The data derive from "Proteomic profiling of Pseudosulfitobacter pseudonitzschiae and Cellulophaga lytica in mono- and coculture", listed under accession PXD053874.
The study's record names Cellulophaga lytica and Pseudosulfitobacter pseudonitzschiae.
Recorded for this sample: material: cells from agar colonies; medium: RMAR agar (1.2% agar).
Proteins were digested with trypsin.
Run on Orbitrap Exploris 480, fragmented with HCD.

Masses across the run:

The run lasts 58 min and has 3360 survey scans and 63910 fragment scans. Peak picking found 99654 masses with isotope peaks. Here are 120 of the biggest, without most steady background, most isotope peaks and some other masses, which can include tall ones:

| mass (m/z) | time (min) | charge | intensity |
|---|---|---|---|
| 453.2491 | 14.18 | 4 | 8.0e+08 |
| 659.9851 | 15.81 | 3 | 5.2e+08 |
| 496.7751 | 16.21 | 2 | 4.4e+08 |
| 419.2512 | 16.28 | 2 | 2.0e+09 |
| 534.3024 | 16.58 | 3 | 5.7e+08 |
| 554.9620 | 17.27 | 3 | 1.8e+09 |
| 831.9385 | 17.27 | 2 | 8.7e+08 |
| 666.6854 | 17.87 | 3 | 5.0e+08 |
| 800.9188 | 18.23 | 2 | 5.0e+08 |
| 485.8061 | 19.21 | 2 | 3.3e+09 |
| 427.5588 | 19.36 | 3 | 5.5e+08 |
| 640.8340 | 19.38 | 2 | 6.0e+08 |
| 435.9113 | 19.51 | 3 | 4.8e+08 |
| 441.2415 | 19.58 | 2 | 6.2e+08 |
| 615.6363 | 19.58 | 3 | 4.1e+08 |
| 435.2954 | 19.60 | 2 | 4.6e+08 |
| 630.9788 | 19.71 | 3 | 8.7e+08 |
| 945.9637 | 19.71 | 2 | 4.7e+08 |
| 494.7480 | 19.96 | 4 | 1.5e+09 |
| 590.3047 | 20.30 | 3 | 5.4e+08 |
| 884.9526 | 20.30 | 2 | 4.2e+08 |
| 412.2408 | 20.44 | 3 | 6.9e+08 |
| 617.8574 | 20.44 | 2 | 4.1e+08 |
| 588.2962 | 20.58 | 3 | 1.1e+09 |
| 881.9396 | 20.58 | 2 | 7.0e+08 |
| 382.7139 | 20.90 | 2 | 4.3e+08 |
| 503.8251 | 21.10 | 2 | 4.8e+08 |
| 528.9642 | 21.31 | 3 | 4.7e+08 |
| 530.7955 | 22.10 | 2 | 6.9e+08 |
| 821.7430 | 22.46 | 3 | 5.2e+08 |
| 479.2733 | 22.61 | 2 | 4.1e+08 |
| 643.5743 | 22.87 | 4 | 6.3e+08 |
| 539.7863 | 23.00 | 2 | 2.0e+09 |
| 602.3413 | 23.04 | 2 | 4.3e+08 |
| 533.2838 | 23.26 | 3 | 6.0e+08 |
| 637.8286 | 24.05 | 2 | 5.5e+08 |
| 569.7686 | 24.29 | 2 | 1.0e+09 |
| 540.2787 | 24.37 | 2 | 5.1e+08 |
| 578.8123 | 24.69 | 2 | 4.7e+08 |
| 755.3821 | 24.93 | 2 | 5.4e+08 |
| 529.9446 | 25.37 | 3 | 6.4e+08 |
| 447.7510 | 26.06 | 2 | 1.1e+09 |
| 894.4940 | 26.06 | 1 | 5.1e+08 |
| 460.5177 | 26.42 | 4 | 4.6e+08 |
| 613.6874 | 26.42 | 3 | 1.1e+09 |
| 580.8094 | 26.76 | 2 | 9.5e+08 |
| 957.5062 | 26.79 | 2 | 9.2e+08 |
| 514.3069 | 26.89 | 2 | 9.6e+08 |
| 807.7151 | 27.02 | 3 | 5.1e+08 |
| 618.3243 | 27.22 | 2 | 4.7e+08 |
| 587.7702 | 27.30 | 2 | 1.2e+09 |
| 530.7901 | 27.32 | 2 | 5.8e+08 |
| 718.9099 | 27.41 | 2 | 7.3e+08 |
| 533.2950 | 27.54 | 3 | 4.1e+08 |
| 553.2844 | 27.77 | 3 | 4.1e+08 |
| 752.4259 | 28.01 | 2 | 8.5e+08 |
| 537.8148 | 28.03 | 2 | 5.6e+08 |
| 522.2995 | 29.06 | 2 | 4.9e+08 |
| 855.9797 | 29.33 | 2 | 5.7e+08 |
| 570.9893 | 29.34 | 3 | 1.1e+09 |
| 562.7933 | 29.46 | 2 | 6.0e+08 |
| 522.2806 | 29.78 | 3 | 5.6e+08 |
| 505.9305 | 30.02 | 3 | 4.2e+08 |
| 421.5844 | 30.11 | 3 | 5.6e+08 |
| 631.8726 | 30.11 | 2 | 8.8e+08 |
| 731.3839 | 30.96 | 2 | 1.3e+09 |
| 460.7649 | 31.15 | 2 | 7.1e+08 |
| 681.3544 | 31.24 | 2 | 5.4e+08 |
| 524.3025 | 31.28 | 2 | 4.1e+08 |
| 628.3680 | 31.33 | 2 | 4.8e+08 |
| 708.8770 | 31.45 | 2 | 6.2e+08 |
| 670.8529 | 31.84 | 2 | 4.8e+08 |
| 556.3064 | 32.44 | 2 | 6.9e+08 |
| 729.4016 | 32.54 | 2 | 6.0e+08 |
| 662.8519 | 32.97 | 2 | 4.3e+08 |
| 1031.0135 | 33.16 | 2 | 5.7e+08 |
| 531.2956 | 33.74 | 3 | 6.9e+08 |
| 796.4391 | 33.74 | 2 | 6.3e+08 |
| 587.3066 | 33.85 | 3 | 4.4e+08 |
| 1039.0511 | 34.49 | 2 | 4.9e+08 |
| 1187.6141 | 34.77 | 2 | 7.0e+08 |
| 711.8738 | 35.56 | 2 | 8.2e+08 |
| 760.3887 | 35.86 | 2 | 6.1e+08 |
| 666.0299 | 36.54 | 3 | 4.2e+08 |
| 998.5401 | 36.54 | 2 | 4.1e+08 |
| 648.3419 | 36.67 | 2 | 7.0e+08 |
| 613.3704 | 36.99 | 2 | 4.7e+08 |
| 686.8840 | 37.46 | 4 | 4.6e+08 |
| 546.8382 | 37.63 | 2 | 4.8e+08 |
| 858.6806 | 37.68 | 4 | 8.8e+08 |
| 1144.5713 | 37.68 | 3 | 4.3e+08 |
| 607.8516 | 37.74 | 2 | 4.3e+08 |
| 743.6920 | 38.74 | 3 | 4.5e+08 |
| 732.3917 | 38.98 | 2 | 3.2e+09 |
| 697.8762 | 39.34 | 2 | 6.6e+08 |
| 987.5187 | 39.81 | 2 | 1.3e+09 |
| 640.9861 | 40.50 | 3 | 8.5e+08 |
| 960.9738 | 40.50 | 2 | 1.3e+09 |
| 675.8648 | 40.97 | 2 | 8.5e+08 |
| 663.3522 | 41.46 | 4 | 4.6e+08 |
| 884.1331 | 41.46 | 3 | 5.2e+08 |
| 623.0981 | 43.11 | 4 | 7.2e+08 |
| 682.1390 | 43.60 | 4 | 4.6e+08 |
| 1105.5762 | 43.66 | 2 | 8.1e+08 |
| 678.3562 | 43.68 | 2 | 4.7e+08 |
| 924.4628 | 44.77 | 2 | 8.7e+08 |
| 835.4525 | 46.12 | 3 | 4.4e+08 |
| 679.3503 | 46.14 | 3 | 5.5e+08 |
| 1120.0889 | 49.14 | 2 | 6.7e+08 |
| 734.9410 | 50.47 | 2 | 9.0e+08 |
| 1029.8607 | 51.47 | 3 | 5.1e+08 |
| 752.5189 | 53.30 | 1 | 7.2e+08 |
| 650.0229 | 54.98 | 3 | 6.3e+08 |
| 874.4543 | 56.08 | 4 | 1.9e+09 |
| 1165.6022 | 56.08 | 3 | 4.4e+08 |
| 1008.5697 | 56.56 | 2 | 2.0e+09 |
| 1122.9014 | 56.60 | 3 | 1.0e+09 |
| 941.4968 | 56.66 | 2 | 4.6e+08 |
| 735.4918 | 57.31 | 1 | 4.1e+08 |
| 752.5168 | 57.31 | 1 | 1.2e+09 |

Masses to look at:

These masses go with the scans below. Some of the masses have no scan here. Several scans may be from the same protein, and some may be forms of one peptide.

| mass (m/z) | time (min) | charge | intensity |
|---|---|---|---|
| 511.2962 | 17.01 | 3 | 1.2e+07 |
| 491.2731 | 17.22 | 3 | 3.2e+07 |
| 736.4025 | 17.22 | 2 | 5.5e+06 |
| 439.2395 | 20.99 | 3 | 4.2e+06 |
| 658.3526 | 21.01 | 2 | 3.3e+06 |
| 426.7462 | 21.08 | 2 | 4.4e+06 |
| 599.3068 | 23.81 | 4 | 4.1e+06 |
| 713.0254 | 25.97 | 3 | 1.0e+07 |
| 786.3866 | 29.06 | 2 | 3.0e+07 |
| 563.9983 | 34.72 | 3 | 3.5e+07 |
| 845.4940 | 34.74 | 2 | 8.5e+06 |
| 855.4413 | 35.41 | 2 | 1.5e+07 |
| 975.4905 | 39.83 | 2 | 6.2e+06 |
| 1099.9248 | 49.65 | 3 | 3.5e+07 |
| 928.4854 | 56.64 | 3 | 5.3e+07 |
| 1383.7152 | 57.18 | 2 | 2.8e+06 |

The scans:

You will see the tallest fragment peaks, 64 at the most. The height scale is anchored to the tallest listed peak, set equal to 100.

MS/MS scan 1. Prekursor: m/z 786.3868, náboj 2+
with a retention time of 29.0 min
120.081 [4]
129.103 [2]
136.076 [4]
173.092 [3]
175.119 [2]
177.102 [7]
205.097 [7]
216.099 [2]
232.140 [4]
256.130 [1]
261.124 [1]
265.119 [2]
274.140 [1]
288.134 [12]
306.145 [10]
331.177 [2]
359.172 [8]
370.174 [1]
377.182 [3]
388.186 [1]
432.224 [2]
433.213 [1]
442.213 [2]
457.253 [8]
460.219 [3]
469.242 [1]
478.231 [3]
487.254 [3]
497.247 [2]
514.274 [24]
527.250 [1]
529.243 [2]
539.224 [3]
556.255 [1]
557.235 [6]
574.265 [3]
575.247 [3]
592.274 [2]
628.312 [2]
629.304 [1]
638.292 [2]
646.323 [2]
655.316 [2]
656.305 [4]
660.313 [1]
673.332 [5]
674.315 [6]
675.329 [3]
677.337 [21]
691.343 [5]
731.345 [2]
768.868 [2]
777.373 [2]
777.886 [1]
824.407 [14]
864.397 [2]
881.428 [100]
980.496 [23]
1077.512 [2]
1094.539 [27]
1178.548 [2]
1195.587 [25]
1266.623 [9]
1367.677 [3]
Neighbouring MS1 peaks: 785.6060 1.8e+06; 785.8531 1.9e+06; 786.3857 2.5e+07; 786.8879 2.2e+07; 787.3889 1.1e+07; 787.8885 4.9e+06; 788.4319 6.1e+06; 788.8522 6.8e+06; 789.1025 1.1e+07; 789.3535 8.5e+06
Assignments: 175.119 (y1 +R), 232.140 (y2 +G), 457.253 (y4 +PQ), 514.274 (y5 +G), 677.337 (y6 +Y), 824.407 (y7 +F), 881.428 (y8 +G), 980.496 (y9 +V), 1094.539 (y10 +N), 1195.587 (y11 +T), 1266.623 (y12 +A), 1367.677 (y13 +T), 205.097 (b2 +GF), 306.145 (b3 +T), 377.182 (b4 +A), 478.231 (b5 +T), 592.274 (b6 +N), 691.343 (b7 +V), 497.247 (y5-NH3), 660.313 (y6-NH3), 864.397 (y8-NH3), 1077.512 (y10-NH3), 675.329 (y13-H2O²⁺), 288.134 (b3-H2O), 359.172 (b4-H2O), 460.219 (b5-H2O), 574.265 (b6-H2O), 575.247 (b6-NH3), 673.332 (b7-H2O), 674.315 (b7-NH3), 177.102 (a2), 777.373 (prec-H2O²⁺), 173.092 (TA internal), 216.099 (TN internal), 256.130 (TAT-H2O internal), 274.140 (TAT internal), 388.186 (TATN internal), 120.081 (imm F), 136.076 (imm Y)
Peptide call: GFTATNVGFYGPQGR
Reliability: confident, 99%
Alternatives: none
From: Uridine phosphorylase (Celly_2926, F0RC79)

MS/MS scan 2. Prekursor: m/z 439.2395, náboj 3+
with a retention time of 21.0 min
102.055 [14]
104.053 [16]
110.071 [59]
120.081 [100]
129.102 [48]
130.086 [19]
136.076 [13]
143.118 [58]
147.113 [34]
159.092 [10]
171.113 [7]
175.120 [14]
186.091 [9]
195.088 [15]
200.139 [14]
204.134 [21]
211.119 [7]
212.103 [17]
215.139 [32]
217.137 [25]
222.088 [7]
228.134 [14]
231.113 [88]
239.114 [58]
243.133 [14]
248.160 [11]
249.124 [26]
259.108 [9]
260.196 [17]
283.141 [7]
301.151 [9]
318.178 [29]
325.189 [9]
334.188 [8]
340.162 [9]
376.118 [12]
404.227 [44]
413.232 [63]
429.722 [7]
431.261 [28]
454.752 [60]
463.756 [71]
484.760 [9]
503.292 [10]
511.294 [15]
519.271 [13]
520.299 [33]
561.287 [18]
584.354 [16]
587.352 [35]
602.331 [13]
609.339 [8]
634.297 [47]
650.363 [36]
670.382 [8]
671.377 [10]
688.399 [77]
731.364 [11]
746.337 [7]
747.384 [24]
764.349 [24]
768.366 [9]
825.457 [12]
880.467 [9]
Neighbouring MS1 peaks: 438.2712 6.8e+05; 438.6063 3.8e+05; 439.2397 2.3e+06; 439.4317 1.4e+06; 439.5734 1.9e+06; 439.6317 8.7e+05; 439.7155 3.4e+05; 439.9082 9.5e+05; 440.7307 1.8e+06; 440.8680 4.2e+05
Assignments: 147.113 (y1 +K), 204.134 (y2 +G), 318.178 (y3 +N), 431.261 (y4 +L), 587.352 (y6 +GV), 688.399 (y7 +T), 825.457 (y8 +H), 413.232 (y8²⁺), 463.756 (y9²⁺ +T), 520.299 (y10²⁺ +I), 129.102 (y1-H2O), 130.086 (y1-NH3), 301.151 (y3-NH3), 670.382 (y7-H2O), 671.377 (y7-NH3), 404.227 (y8-H2O²⁺), 454.752 (y9-H2O²⁺), 511.294 (y10-H2O²⁺), 259.108 (b2-H2O), 768.366 (b7-H2O), 102.055 (a1), 249.124 (a2), 200.139 (LN-CO internal), 211.119 (TH-CO internal), 215.139 (IT internal), 228.134 (LN internal), 239.114 (TH internal), 340.162 (THT internal), 110.071 (imm H), 120.081 (imm F)
Peptide call: EFITHTGVLNGK
Reliability: confident, 99%
Alternatives: none
From: Uridine phosphorylase (Celly_2926, F0RC79)

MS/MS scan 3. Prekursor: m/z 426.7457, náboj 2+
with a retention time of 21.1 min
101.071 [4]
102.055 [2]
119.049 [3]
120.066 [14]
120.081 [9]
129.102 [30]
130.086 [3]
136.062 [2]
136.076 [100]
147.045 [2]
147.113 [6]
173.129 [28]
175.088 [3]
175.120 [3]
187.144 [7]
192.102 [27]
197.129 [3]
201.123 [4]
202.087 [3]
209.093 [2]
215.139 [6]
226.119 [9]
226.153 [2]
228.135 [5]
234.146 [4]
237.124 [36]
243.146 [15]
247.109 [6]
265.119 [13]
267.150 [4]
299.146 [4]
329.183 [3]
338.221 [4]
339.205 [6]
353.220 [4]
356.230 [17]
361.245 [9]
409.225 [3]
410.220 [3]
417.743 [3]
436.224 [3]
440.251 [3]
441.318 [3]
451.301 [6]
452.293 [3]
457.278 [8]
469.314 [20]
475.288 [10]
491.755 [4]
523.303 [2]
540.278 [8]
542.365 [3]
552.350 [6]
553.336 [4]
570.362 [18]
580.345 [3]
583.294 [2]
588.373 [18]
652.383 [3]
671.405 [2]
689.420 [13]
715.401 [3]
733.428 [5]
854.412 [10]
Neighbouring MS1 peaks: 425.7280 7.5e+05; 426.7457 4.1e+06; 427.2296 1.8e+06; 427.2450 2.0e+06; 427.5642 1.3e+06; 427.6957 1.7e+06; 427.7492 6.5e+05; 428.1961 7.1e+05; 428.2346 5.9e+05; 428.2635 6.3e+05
Assignments: 120.066 (y1 +T), 361.245 (y3 +KL), 475.288 (y4 +N), 588.373 (y5 +L), 689.420 (y6 +T), 265.119 (b2 +YT), 733.428 (b6), 102.055 (y1-H2O), 215.139 (y2-H2O), 457.278 (y4-H2O), 570.362 (y5-H2O), 671.405 (y6-H2O), 247.109 (b2-H2O), 237.124 (a2), 417.743 (prec-H2O²⁺), 228.135 (LN internal), 243.146 (NK internal), 329.183 (TLN internal), 356.230 (LNK internal), 469.314 (LNKL internal), 136.076 (imm Y)
Peptide call: YTLNKLT
Reliability: confident, 99%
Alternatives: none
From: Uridine phosphorylase (Celly_2926, F0RC79)

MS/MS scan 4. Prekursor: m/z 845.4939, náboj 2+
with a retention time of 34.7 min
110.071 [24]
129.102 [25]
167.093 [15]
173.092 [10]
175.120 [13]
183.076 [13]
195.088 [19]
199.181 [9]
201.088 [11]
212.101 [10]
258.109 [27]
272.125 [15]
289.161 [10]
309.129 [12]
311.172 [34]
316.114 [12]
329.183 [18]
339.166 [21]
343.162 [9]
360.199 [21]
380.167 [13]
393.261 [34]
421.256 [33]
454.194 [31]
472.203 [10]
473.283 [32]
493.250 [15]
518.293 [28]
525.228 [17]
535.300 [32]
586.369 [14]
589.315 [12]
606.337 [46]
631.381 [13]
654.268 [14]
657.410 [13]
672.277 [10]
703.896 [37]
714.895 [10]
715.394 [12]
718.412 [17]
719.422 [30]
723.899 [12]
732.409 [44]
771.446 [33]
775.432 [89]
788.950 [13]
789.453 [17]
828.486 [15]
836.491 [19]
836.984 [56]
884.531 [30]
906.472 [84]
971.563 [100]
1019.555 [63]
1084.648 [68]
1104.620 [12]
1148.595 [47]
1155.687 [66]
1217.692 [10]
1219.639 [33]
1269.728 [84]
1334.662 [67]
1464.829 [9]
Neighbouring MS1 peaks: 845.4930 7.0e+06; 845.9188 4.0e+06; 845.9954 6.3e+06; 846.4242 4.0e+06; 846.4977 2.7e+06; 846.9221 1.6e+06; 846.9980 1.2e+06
Assignments: 175.120 (y1 +R), 289.161 (y2 +N), 360.199 (y3 +A), 473.283 (y4 +L), 586.369 (y5 +I), 657.410 (y6 +A), 771.446 (y7 +N), 884.531 (y8 +L), 971.563 (y9 +S), 1084.648 (y10 +L), 1155.687 (y11 +A), 1269.728 (y12 +N), 703.896 (y13²⁺ +H), 732.409 (y14²⁺ +G), 788.950 (y15²⁺ +L), 421.256 (b4), 535.300 (b5 +N), 606.337 (b6 +A), 719.422 (b7 +L), 1104.620 (b11), 1217.692 (b12 +I), 723.899 (y14-NH3²⁺), 589.315 (b6-NH3), 199.181 (a2), 393.261 (a4), 836.491 (prec-H2O²⁺), 836.984 (prec-NH3²⁺), 167.093 (GH-CO internal), 195.088 (GH internal), 309.129 (GHN internal), 380.167 (GHNA internal), 110.071 (imm H), 789.453 (y15²⁺ M+1)
Peptide call: LLGHNALSLNAILANR
Reliability: confident, 99%
Alternatives: none
From: Uridine phosphorylase (Celly_2926, F0RC79)
Likely interfering peptide: EAGVDAELMGSLGNSIK, charge 2, m/z 845.92; its peaks: 201.088 (b2), 258.109 (b3), 472.203 (b5), 518.293 (y5), 631.381 (y6), 718.412 (y7), 775.432 (y8), 906.472 (y9), 1019.555 (y10), 1148.595 (y11), 1219.639 (y12), 1334.662 (y13)

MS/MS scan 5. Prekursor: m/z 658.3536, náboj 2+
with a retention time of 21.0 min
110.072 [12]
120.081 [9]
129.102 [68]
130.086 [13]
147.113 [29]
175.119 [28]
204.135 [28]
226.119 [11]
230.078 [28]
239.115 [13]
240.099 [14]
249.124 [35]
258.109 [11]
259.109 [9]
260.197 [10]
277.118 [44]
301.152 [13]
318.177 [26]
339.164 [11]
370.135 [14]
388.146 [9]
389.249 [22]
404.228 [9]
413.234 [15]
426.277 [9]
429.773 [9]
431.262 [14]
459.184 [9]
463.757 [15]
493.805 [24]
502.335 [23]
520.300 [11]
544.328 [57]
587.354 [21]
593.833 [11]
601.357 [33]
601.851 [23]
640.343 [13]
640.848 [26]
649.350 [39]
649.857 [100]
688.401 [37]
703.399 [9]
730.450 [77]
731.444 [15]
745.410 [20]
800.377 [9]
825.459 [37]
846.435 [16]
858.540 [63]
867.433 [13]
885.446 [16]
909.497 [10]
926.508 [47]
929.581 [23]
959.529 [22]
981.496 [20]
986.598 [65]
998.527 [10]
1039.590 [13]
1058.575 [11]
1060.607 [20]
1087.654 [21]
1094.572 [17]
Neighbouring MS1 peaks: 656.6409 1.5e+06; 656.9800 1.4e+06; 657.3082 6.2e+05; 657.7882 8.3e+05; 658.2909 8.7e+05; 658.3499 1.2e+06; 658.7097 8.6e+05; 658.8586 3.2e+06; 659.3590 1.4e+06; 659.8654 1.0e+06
Same neutral mass as scan 2, in a different charge state and at about the same time. The peaks in common include that scan's y3, y4, y6, y7, y8, y8²⁺, y9²⁺ and y10²⁺.
Assignments: 147.113 (y1 +K), 204.135 (y2 +G), 318.177 (y3 +N), 431.262 (y4 +L), 587.354 (y6 +GV), 688.401 (y7 +T), 825.459 (y8 +H), 413.234 (y8²⁺), 926.508 (y9 +T), 463.757 (y9²⁺), 1039.590 (y10 +I), 520.300 (y10²⁺), 593.833 (y11²⁺ +F), 277.118 (b2 +EF), 885.446 (b8), 998.527 (b9 +L), 129.102 (y1-H2O), 130.086 (y1-NH3), 301.152 (y3-NH3), 404.228 (y8-H2O²⁺), 259.109 (b2-H2O), 867.433 (b8-H2O), 1094.572 (b10-H2O), 249.124 (a2), 649.350 (prec-H2O²⁺), 110.072 (imm H), 120.081 (imm F)
Peptide call: EFITHTGVLNGK
Reliability: confident, 99%
Alternatives: none
From: Uridine phosphorylase (Celly_2926, F0RC79)

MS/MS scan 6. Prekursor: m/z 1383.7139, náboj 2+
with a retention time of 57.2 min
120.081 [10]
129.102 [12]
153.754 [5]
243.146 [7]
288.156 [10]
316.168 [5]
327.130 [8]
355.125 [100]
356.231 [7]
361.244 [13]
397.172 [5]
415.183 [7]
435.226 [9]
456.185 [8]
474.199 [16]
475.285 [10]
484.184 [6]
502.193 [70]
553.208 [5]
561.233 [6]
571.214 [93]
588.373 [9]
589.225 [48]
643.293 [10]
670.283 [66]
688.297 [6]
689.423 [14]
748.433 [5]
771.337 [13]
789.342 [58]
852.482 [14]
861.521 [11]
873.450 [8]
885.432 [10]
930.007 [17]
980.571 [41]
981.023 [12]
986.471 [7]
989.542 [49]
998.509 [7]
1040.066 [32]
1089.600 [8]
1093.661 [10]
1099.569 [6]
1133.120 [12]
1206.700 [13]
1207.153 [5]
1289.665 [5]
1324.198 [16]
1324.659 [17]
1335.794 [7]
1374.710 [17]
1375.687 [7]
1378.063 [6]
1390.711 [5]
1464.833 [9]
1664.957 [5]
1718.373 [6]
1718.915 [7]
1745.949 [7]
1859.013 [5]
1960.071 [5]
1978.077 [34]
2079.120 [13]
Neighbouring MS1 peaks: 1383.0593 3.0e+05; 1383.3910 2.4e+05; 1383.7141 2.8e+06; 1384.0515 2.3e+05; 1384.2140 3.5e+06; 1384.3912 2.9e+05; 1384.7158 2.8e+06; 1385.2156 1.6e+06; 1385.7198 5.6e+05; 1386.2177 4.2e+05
Compared with scan 3, the neutral mass is about 1913.94 Da heavier. Shared peaks include scan 3's y3, y4, y5 and y6.
Assignments: 361.244 (y3 +KLT), 475.285 (y4 +N), 588.373 (y5 +L), 689.423 (y6 +T), 852.482 (y7 +Y), 980.571 (y8 +K), 1093.661 (y9 +I), 1335.794 (y11 +EL), 1464.833 (y12 +E), 1664.957 (y14 +TV), 1978.077 (y17 +PSE), 989.542 (y17²⁺), 2079.120 (y18 +T), 1040.066 (y18²⁺), 1089.600 (y19²⁺ +V), 1133.120 (y20²⁺ +S), 355.125 (b4), 502.193 (b5 +F), 589.225 (b6 +S), 688.297 (b7 +V), 789.342 (b8 +T), 1960.071 (y17-H2O), 981.023 (y17-NH3²⁺), 484.184 (b5-H2O), 571.214 (b6-H2O), 670.283 (b7-H2O), 771.337 (b8-H2O), 327.130 (a4), 474.199 (a5), 561.233 (a6), 1374.710 (prec-H2O²⁺), 243.146 (NK internal), 288.156 (SVT internal), 356.231 (LNK internal), 415.183 (TPSE internal), 435.226 (FSVT internal), 643.293 (PSETVE internal), 120.081 (imm F)
Peptide call: AN[-17.0265]GEFSVTPSETVEELIKYTLNKLT
Reliability: leaning, 70%
Alternatives: none
From: Uridine phosphorylase (Celly_2926, F0RC79), if the peptide is right

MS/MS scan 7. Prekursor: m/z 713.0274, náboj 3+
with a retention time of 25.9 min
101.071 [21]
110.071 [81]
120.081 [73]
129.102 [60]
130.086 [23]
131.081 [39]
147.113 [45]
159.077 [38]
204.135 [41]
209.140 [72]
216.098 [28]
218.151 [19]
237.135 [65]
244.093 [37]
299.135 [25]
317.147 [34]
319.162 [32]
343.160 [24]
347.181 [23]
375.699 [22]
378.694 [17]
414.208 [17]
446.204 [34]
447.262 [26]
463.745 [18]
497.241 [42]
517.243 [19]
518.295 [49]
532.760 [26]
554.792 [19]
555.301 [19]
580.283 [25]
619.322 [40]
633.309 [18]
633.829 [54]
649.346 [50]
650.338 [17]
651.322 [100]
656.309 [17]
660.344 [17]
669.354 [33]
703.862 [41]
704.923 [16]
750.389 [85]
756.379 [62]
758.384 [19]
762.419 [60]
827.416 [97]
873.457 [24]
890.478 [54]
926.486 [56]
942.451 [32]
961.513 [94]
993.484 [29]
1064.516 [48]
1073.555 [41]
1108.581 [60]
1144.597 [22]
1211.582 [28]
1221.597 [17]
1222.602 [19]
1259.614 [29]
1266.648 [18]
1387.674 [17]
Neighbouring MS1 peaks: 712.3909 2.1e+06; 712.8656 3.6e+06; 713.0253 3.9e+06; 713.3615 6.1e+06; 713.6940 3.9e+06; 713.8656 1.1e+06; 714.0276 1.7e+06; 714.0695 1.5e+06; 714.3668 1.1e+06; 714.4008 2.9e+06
Assignments: 147.113 (y1 +K), 218.151 (y2 +A), 619.322 (y5 +TNW), 756.379 (y6 +H), 378.694 (y6²⁺), 827.416 (y7 +A), 414.208 (y7²⁺), 926.486 (y8 +V), 463.745 (y8²⁺), 1073.555 (y9 +F), 1144.597 (y10 +A), 1259.614 (y11 +D), 1387.674 (y12 +Q), 237.135 (b2 +HV), 580.283 (b5 +QNT), 651.322 (b6 +A), 750.389 (b7 +V), 375.699 (b7²⁺), 993.484 (b9 +QD), 497.241 (b9²⁺), 1064.516 (b10 +A), 532.760 (b10²⁺), 1211.582 (b11 +F), 129.102 (y1-H2O), 130.086 (y1-NH3), 942.451 (y17-NH3²⁺), 347.181 (b3-H2O), 633.309 (b6-H2O), 209.140 (a2), 216.098 (NT internal), 244.093 (QD internal), 343.160 (VQD internal), 101.071 (imm Q), 110.071 (imm H), 120.081 (imm F)
Peptide call: HVQNTAVQDAFVAHTNWAK
Reliability: confident, 99%
Alternatives: none
From: Uridine phosphorylase (Celly_2926, F0RC79)

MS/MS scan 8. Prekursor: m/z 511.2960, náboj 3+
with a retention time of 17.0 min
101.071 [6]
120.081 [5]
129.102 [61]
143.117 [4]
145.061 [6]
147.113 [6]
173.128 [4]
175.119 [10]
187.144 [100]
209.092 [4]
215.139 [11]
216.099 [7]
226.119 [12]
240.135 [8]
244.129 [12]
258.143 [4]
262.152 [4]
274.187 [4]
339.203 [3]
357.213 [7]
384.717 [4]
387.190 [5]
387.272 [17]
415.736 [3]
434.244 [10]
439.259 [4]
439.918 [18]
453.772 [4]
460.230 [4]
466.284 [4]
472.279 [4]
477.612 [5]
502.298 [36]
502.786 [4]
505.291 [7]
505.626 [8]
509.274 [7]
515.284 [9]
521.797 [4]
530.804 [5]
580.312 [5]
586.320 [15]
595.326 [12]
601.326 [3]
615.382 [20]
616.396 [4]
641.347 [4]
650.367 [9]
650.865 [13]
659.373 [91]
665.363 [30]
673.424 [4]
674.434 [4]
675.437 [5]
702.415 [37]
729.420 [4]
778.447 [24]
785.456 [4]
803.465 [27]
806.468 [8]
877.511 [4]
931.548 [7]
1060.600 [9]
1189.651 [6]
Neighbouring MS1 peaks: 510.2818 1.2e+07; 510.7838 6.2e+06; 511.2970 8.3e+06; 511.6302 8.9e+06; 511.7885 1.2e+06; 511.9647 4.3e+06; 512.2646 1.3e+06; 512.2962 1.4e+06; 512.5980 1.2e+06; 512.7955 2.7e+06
Assignments: 175.119 (y1 +R), 274.187 (y2 +V), 387.272 (y3 +I), 502.298 (y4 +D), 615.382 (y5 +L), 702.415 (y6 +S), 803.465 (y7 +T), 931.548 (y8 +K), 466.284 (y8²⁺), 1060.600 (y9 +E), 530.804 (y9²⁺), 1189.651 (y10 +E), 595.326 (y10²⁺), 659.373 (y11²⁺ +K), 439.918 (y11³⁺), 477.612 (y12³⁺ +I), 215.139 (b2 +TI), 472.279 (b4 +KE), 601.326 (b5 +E), 729.420 (b6 +K), 415.736 (b7²⁺ +T), 785.456 (y7-H2O), 521.797 (y9-H2O²⁺), 586.320 (y10-H2O²⁺), 650.367 (y11-H2O²⁺), 650.865 (y11-NH3²⁺), 187.144 (a2), 505.291 (prec-H2O³⁺), 505.626 (prec-NH3³⁺), 240.135 (KE-H2O internal), 258.143 (KE internal), 387.190 (KEE internal), 515.284 (KEEK internal)
Peptide call: TIKEEKTSLDIVR
Reliability: confident, 99%
Alternatives: none
From: Uridine phosphorylase (Celly_2926, F0RC79)

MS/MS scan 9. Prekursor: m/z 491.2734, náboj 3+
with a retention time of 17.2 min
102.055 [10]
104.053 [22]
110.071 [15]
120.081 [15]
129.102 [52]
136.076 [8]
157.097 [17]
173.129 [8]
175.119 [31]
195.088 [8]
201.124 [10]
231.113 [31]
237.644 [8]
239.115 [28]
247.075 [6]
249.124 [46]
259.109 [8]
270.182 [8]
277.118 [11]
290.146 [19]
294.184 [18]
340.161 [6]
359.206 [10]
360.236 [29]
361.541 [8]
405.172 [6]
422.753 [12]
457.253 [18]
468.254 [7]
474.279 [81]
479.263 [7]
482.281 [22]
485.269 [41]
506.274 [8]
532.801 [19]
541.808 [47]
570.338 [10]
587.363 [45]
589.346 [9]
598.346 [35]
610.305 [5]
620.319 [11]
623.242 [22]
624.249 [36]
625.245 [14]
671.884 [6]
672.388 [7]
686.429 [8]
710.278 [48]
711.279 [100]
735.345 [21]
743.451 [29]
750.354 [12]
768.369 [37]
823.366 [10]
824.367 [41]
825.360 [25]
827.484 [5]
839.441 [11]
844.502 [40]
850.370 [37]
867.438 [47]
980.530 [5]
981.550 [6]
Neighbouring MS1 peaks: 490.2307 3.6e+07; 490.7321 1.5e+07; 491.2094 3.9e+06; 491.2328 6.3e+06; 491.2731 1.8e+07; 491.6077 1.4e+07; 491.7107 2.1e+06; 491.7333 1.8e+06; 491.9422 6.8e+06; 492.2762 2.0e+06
Against scan 2, the neutral mass is about 156.10 Da heavier. Moved by the same mass: that scan's y2 to 360.236 (y3 here), y3 to 474.279 (y4 here), y4 to 587.363 (y5 here), y6 to 743.451 (y7 here), y7 to 844.502 (y8 here).
Assignments: 175.119 (y1 +R), 360.236 (y3 +GK), 474.279 (y4 +N), 237.644 (y4²⁺), 587.363 (y5 +L), 294.184 (y5²⁺), 686.429 (y6 +V), 743.451 (y7 +G), 844.502 (y8 +T), 422.753 (y8²⁺), 981.550 (y9 +H), 541.808 (y10²⁺ +T), 361.541 (y10³⁺), 598.346 (y11²⁺ +I), 671.884 (y12²⁺ +F), 277.118 (b2 +EF), 457.253 (y4-NH3), 570.338 (y5-NH3), 827.484 (y8-NH3), 482.281 (y9-H2O²⁺), 532.801 (y10-H2O²⁺), 589.346 (y11-H2O²⁺), 259.109 (b2-H2O), 610.305 (b5-H2O), 768.369 (b7-H2O), 867.438 (b8-H2O), 980.530 (b9-H2O), 102.055 (a1), 249.124 (a2), 485.269 (prec-H2O³⁺), 239.115 (TH internal), 340.161 (THT internal), 110.071 (imm H), 120.081 (imm F), 672.388 (y12²⁺ M+1)
Peptide call: EFITHTGVLNGKR
Reliability: confident, 99%
Alternatives: none
From: Uridine phosphorylase (Celly_2926, F0RC79)
Likely interfering peptide: GVISSMDDR, charge 2, m/z 490.23; its peaks: 157.097 (b2), 270.182 (b3), 290.146 (y2), 405.172 (y3), 623.242 (y5), 710.278 (y6), 823.366 (y7)

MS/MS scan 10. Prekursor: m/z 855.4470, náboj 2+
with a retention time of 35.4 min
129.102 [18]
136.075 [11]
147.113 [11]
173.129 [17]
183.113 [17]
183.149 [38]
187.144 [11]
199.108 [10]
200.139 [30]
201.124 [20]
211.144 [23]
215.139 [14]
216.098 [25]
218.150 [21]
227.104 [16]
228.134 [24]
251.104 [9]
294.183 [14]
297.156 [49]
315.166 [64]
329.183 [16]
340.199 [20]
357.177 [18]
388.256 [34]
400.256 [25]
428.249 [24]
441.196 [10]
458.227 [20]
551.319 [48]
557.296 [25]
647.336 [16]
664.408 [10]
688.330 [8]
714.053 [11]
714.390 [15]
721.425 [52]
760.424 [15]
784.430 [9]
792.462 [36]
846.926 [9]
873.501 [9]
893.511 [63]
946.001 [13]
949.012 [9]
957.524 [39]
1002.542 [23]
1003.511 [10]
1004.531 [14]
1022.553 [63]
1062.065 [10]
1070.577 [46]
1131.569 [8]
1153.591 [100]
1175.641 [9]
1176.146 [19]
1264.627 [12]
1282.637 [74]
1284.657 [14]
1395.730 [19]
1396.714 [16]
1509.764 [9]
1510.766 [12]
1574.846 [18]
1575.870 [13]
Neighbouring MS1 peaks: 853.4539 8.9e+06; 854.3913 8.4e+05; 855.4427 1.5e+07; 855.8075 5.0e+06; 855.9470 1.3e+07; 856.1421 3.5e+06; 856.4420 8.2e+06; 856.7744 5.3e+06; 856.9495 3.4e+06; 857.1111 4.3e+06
Assignments: 147.113 (y1 +K), 218.150 (y2 +A), 388.256 (y4 +GL), 551.319 (y5 +Y), 664.408 (y6 +I), 721.425 (y7 +G), 792.462 (y8 +A), 893.511 (y9 +T), 1022.553 (y10 +E), 1153.591 (y11 +M), 1282.637 (y12 +E), 1395.730 (y13 +L), 1509.764 (y14 +N), 201.124 (b2 +VT), 315.166 (b3 +N), 428.249 (b4 +L), 557.296 (b5 +E), 688.330 (b6 +M), 129.102 (y1-H2O), 200.139 (y2-H2O), 1264.627 (y12-H2O), 183.113 (b2-H2O), 297.156 (b3-H2O), 173.129 (a2), 400.256 (a4), 846.926 (prec-NH3²⁺), 216.098 (TN internal), 228.134 (NL internal), 329.183 (TNL internal), 357.177 (NLE internal), 458.227 (TNLE internal), 136.075 (imm Y), 1510.766 (y14 M+1)
Peptide call: VTNLEMETAGIYGLAK
Reliability: confident, 99%
Alternatives: none
From: Uridine phosphorylase (Celly_2926, F0RC79)

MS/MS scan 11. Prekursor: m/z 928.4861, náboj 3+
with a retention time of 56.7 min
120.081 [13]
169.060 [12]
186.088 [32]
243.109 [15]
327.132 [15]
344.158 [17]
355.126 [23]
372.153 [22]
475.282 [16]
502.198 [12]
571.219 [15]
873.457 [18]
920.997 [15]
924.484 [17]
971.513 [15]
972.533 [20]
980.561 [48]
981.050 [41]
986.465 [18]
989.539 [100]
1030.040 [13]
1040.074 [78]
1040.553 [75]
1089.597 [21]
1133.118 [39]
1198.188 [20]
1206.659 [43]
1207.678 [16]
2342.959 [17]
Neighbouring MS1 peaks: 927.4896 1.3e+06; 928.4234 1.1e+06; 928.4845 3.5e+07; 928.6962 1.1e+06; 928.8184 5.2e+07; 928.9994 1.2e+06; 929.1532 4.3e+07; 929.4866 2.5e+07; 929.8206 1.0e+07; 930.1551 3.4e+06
Assignments: 475.282 (y4), 980.561 (y8), 989.539 (y17²⁺), 1040.074 (y18²⁺ +T), 1089.597 (y19²⁺ +V), 1133.118 (y20²⁺ +S), 1206.659 (y21²⁺ +F), 186.088 (b2 +AN), 243.109 (b3 +G), 372.153 (b4 +E), 169.060 (b2-NH3), 355.126 (b4-NH3), 502.198 (b5-NH3), 344.158 (a4), 120.081 (imm F)
Peptide call: ANGEFSVTPSETVEELIKYTLNKLT
Reliability: fairly confident, 90%
Alternatives: none
From: Uridine phosphorylase (Celly_2926, F0RC79)

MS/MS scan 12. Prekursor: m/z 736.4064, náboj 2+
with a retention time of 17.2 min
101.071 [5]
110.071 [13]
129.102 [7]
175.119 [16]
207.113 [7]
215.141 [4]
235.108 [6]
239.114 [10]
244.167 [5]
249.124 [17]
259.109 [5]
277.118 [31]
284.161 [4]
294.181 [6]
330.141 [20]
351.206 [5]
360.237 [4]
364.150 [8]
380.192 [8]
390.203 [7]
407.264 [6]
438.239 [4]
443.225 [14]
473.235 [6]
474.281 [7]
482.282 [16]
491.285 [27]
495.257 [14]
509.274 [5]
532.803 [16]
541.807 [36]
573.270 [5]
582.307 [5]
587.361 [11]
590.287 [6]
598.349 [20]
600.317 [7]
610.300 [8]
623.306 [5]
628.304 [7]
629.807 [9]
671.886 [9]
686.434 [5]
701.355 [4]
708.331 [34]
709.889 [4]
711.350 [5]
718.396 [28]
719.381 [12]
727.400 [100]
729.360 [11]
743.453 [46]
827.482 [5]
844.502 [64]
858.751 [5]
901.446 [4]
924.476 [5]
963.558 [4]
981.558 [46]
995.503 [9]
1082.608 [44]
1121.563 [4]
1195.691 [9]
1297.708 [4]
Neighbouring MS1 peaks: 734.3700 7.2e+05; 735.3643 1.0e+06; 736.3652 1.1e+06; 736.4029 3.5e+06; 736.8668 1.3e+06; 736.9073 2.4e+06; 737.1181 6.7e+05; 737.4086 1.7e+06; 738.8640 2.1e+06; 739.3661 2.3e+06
The same neutral mass as scan 9, in a different charge state and at about the same time. Recurring here: scan 9's y5, y6, y7, y8, y9, y10²⁺, y11²⁺ and y12²⁺.
Assignments: 175.119 (y1 +R), 360.237 (y3 +GK), 474.281 (y4 +N), 587.361 (y5 +L), 686.434 (y6 +V), 743.453 (y7 +G), 844.502 (y8 +T), 981.558 (y9 +H), 491.285 (y9²⁺), 1082.608 (y10 +T), 541.807 (y10²⁺), 1195.691 (y11 +I), 598.349 (y11²⁺), 671.886 (y12²⁺ +F), 277.118 (b2 +EF), 390.203 (b3 +I), 628.304 (b5 +TH), 729.360 (b6 +T), 443.225 (b8²⁺ +GV), 1297.708 (b12), 827.482 (y8-NH3), 963.558 (y9-H2O), 482.282 (y9-H2O²⁺), 532.803 (y10-H2O²⁺), 259.109 (b2-H2O), 473.235 (b4-H2O), 610.300 (b5-H2O), 711.350 (b6-H2O), 249.124 (a2), 600.317 (a5), 727.400 (prec-H2O²⁺), 215.141 (IT internal), 239.114 (TH internal), 110.071 (imm H)
Peptide call: EFITHTGVLNGKR
Reliability: confident, 99%
Alternatives: none
From: Uridine phosphorylase (Celly_2926, F0RC79)

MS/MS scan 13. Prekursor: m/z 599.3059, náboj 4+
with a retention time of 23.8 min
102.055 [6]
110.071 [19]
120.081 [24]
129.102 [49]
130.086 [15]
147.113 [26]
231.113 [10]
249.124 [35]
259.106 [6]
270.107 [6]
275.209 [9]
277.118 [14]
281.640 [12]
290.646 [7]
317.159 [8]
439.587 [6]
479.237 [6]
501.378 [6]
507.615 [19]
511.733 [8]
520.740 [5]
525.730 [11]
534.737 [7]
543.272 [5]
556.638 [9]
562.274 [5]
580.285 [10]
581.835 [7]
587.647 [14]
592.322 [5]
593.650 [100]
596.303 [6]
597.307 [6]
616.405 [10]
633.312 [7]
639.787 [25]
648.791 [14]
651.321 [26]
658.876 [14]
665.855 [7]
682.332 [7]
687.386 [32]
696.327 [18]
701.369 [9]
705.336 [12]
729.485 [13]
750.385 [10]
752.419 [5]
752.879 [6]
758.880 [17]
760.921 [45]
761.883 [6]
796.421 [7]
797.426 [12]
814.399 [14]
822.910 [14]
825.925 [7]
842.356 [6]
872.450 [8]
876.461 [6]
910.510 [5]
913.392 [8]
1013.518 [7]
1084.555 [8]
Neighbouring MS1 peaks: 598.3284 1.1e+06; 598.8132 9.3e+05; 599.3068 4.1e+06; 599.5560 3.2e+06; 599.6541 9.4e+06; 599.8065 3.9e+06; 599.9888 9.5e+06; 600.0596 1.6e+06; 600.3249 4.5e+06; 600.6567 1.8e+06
Against scan 7, this peptide measures about 257.13 Da heavier. Recurring here: that scan's b5, b6, b7 and y1. Moved by the same mass, divided by the ion's charge: scan 7's y5 to 876.461 (y7 here), y6 to 1013.518 (y8 here), y7 to 1084.555 (y9 here), y8²⁺ to 592.322 (y10²⁺ here).
Assignments: 147.113 (y1 +K), 876.461 (y7), 1013.518 (y8 +H), 1084.555 (y9 +A), 592.322 (y10²⁺ +V), 665.855 (y11²⁺ +F), 701.369 (y12²⁺ +A), 758.880 (y13²⁺ +D), 822.910 (y14²⁺ +Q), 872.450 (y15²⁺ +V), 479.237 (b4), 580.285 (b5 +T), 290.646 (b5²⁺), 651.321 (b6 +A), 750.385 (b7 +V), 129.102 (y1-H2O), 130.086 (y1-NH3), 814.399 (y14-NH3²⁺), 231.113 (b4-H2O²⁺), 562.274 (b5-H2O), 281.640 (b5-H2O²⁺), 633.312 (b6-H2O), 317.159 (b6-H2O²⁺), 102.055 (imm E), 110.071 (imm H), 120.081 (imm F)
Peptide call: HVQNTAVQDAFVAHTNWAKEK
Reliability: confident, 98%
Alternatives: none
From: Uridine phosphorylase (Celly_2926, F0RC79)

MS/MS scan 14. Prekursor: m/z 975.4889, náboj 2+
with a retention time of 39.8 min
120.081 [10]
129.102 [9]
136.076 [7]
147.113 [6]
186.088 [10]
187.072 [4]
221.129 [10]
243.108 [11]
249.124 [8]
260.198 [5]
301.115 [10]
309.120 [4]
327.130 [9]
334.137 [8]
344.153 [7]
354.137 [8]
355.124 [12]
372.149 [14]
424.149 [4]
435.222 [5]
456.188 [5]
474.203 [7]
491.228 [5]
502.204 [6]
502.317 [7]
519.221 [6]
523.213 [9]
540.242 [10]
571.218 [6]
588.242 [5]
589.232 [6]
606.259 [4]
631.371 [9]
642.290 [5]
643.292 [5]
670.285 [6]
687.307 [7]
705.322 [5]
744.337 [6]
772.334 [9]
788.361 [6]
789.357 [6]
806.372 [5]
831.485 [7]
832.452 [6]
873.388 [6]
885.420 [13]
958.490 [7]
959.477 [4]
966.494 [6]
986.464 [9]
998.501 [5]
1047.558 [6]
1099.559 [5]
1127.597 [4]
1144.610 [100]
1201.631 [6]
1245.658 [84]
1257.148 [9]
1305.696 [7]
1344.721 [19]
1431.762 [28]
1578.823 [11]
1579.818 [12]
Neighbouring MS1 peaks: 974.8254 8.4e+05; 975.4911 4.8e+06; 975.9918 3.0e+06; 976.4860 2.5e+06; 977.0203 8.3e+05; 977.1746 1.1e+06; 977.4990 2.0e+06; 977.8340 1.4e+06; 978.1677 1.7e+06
Relative to scan 11, this peptide measures about 833.47 Da lighter. The peaks in common include that scan's b2, b3 and b4.
Assignments: 147.113 (y1 +K), 260.198 (y2 +I), 502.317 (y4 +EL), 631.371 (y5 +E), 831.485 (y7 +TV), 1047.558 (y9 +SE), 1144.610 (y10 +P), 1245.658 (y11 +T), 1344.721 (y12 +V), 1431.762 (y13 +S), 1578.823 (y14 +F), 186.088 (b2 +AN), 243.108 (b3 +G), 372.149 (b4 +E), 519.221 (b5 +F), 606.259 (b6 +S), 705.322 (b7 +V), 806.372 (b8 +T), 129.102 (y1-H2O), 1127.597 (y10-NH3), 354.137 (b4-H2O), 355.124 (b4-NH3), 588.242 (b6-H2O), 589.232 (b6-NH3), 687.307 (b7-H2O), 788.361 (b8-H2O), 885.420 (b9-H2O), 491.228 (a5), 966.494 (prec-H2O²⁺), 187.072 (GE internal), 301.115 (NGE internal), 435.222 (FSVT internal), 643.292 (PSETVE internal), 120.081 (imm F), 1579.818 (y14 M+1)
Peptide call: ANGEFSVTPSETVEELIK
Reliability: confident, 99%
Alternatives: none
From: Uridine phosphorylase (Celly_2926, F0RC79)

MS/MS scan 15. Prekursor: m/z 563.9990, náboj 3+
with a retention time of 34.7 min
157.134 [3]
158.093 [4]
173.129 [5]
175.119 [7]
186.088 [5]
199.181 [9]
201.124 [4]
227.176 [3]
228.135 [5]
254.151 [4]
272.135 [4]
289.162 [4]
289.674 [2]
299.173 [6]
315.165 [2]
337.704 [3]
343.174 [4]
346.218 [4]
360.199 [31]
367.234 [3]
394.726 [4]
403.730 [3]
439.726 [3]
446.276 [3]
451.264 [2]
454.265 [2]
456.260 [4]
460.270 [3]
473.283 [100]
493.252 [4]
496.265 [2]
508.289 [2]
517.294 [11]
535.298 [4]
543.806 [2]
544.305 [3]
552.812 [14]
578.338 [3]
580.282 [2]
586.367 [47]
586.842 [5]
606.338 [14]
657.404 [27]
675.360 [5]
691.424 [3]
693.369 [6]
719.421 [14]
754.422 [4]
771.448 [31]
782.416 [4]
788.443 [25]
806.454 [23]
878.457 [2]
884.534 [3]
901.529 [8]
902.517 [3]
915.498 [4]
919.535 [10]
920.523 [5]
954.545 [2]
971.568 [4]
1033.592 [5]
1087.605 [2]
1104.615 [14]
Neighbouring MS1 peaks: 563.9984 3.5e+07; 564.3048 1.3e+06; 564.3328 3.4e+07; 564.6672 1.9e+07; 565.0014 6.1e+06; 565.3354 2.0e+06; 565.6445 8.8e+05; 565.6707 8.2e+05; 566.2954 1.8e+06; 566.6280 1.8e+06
Same neutral mass as scan 4, in a different charge state and at about the same time. Recurring here: scan 4's y2, y3, y4, y5, y6, y7, y8 and y9.
Assignments: 175.119 (y1 +R), 289.162 (y2 +N), 360.199 (y3 +A), 473.283 (y4 +L), 586.367 (y5 +I), 657.404 (y6 +A), 771.448 (y7 +N), 884.534 (y8 +L), 971.568 (y9 +S), 227.176 (b2 +LL), 535.298 (b5 +GHN), 606.338 (b6 +A), 719.421 (b7 +L), 806.454 (b8 +S), 403.730 (b8²⁺), 919.535 (b9 +L), 460.270 (b9²⁺), 517.294 (b10²⁺ +N), 1104.615 (b11 +A), 552.812 (b11²⁺), 158.093 (y1-NH3), 272.135 (y2-NH3), 343.174 (y3-NH3), 456.260 (y4-NH3), 754.422 (y7-NH3), 954.545 (y9-NH3), 788.443 (b8-H2O), 394.726 (b8-H2O²⁺), 901.529 (b9-H2O), 902.517 (b9-NH3), 451.264 (b9-H2O²⁺), 508.289 (b10-H2O²⁺), 543.806 (b11-H2O²⁺), 199.181 (a2), 578.338 (a6), 691.424 (a7), 173.129 (LS-CO internal), 186.088 (NA internal), 201.124 (LS internal), 228.135 (LN internal), 299.173 (NAL internal), 315.165 (SLN internal), 544.305 (b11-H2O²⁺ M+1)
Peptide call: LLGHNALSLNAILANR
Reliability: confident, 99%
Alternatives: none
From: Uridine phosphorylase (Celly_2926, F0RC79)

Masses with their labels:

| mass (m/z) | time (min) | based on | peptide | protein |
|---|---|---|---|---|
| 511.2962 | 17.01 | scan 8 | TIKEEKTSLDIVR | Uridine phosphorylase (F0RC79) |
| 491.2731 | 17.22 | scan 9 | EFITHTGVLNGKR | Uridine phosphorylase (F0RC79) |
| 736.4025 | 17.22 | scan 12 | EFITHTGVLNGKR | Uridine phosphorylase (F0RC79) |
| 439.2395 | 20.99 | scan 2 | EFITHTGVLNGK | Uridine phosphorylase (F0RC79) |
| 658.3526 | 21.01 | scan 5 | EFITHTGVLNGK | Uridine phosphorylase (F0RC79) |
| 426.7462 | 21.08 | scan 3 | YTLNKLT | Uridine phosphorylase (F0RC79) |
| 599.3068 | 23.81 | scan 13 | HVQNTAVQDAFVAHTNWAKEK | Uridine phosphorylase (F0RC79) |
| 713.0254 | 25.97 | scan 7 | HVQNTAVQDAFVAHTNWAK | Uridine phosphorylase (F0RC79) |
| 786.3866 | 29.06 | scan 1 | GFTATNVGFYGPQGR | Uridine phosphorylase (F0RC79) |
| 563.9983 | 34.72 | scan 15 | LLGHNALSLNAILANR | Uridine phosphorylase (F0RC79) |
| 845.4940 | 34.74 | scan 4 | LLGHNALSLNAILANR | Uridine phosphorylase (F0RC79) |
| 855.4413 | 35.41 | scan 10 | VTNLEMETAGIYGLAK | Uridine phosphorylase (F0RC79) |
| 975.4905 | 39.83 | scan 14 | ANGEFSVTPSETVEELIK | Uridine phosphorylase (F0RC79) |
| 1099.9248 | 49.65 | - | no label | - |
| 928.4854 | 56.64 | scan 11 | ANGEFSVTPSETVEELIKYTLNKLT | Uridine phosphorylase (F0RC79) |
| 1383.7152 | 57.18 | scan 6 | AN[-17.0265]GEFSVTPSETVEELIKYTLNKLT (uncertain) | Uridine phosphorylase (F0RC79), if the peptide is right |

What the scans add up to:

- Scans 1, 2, 3, 4, 5, 7, 8, 9, 10, 11, 12, 13, 14 and 15: 11 peptides of Uridine phosphorylase (Celly_2926, F0RC79). These scans cover residues 57-69, 101-113, 149-169, 193-207 and 232-288 of its 288 residues. Scan 6 may belong here too.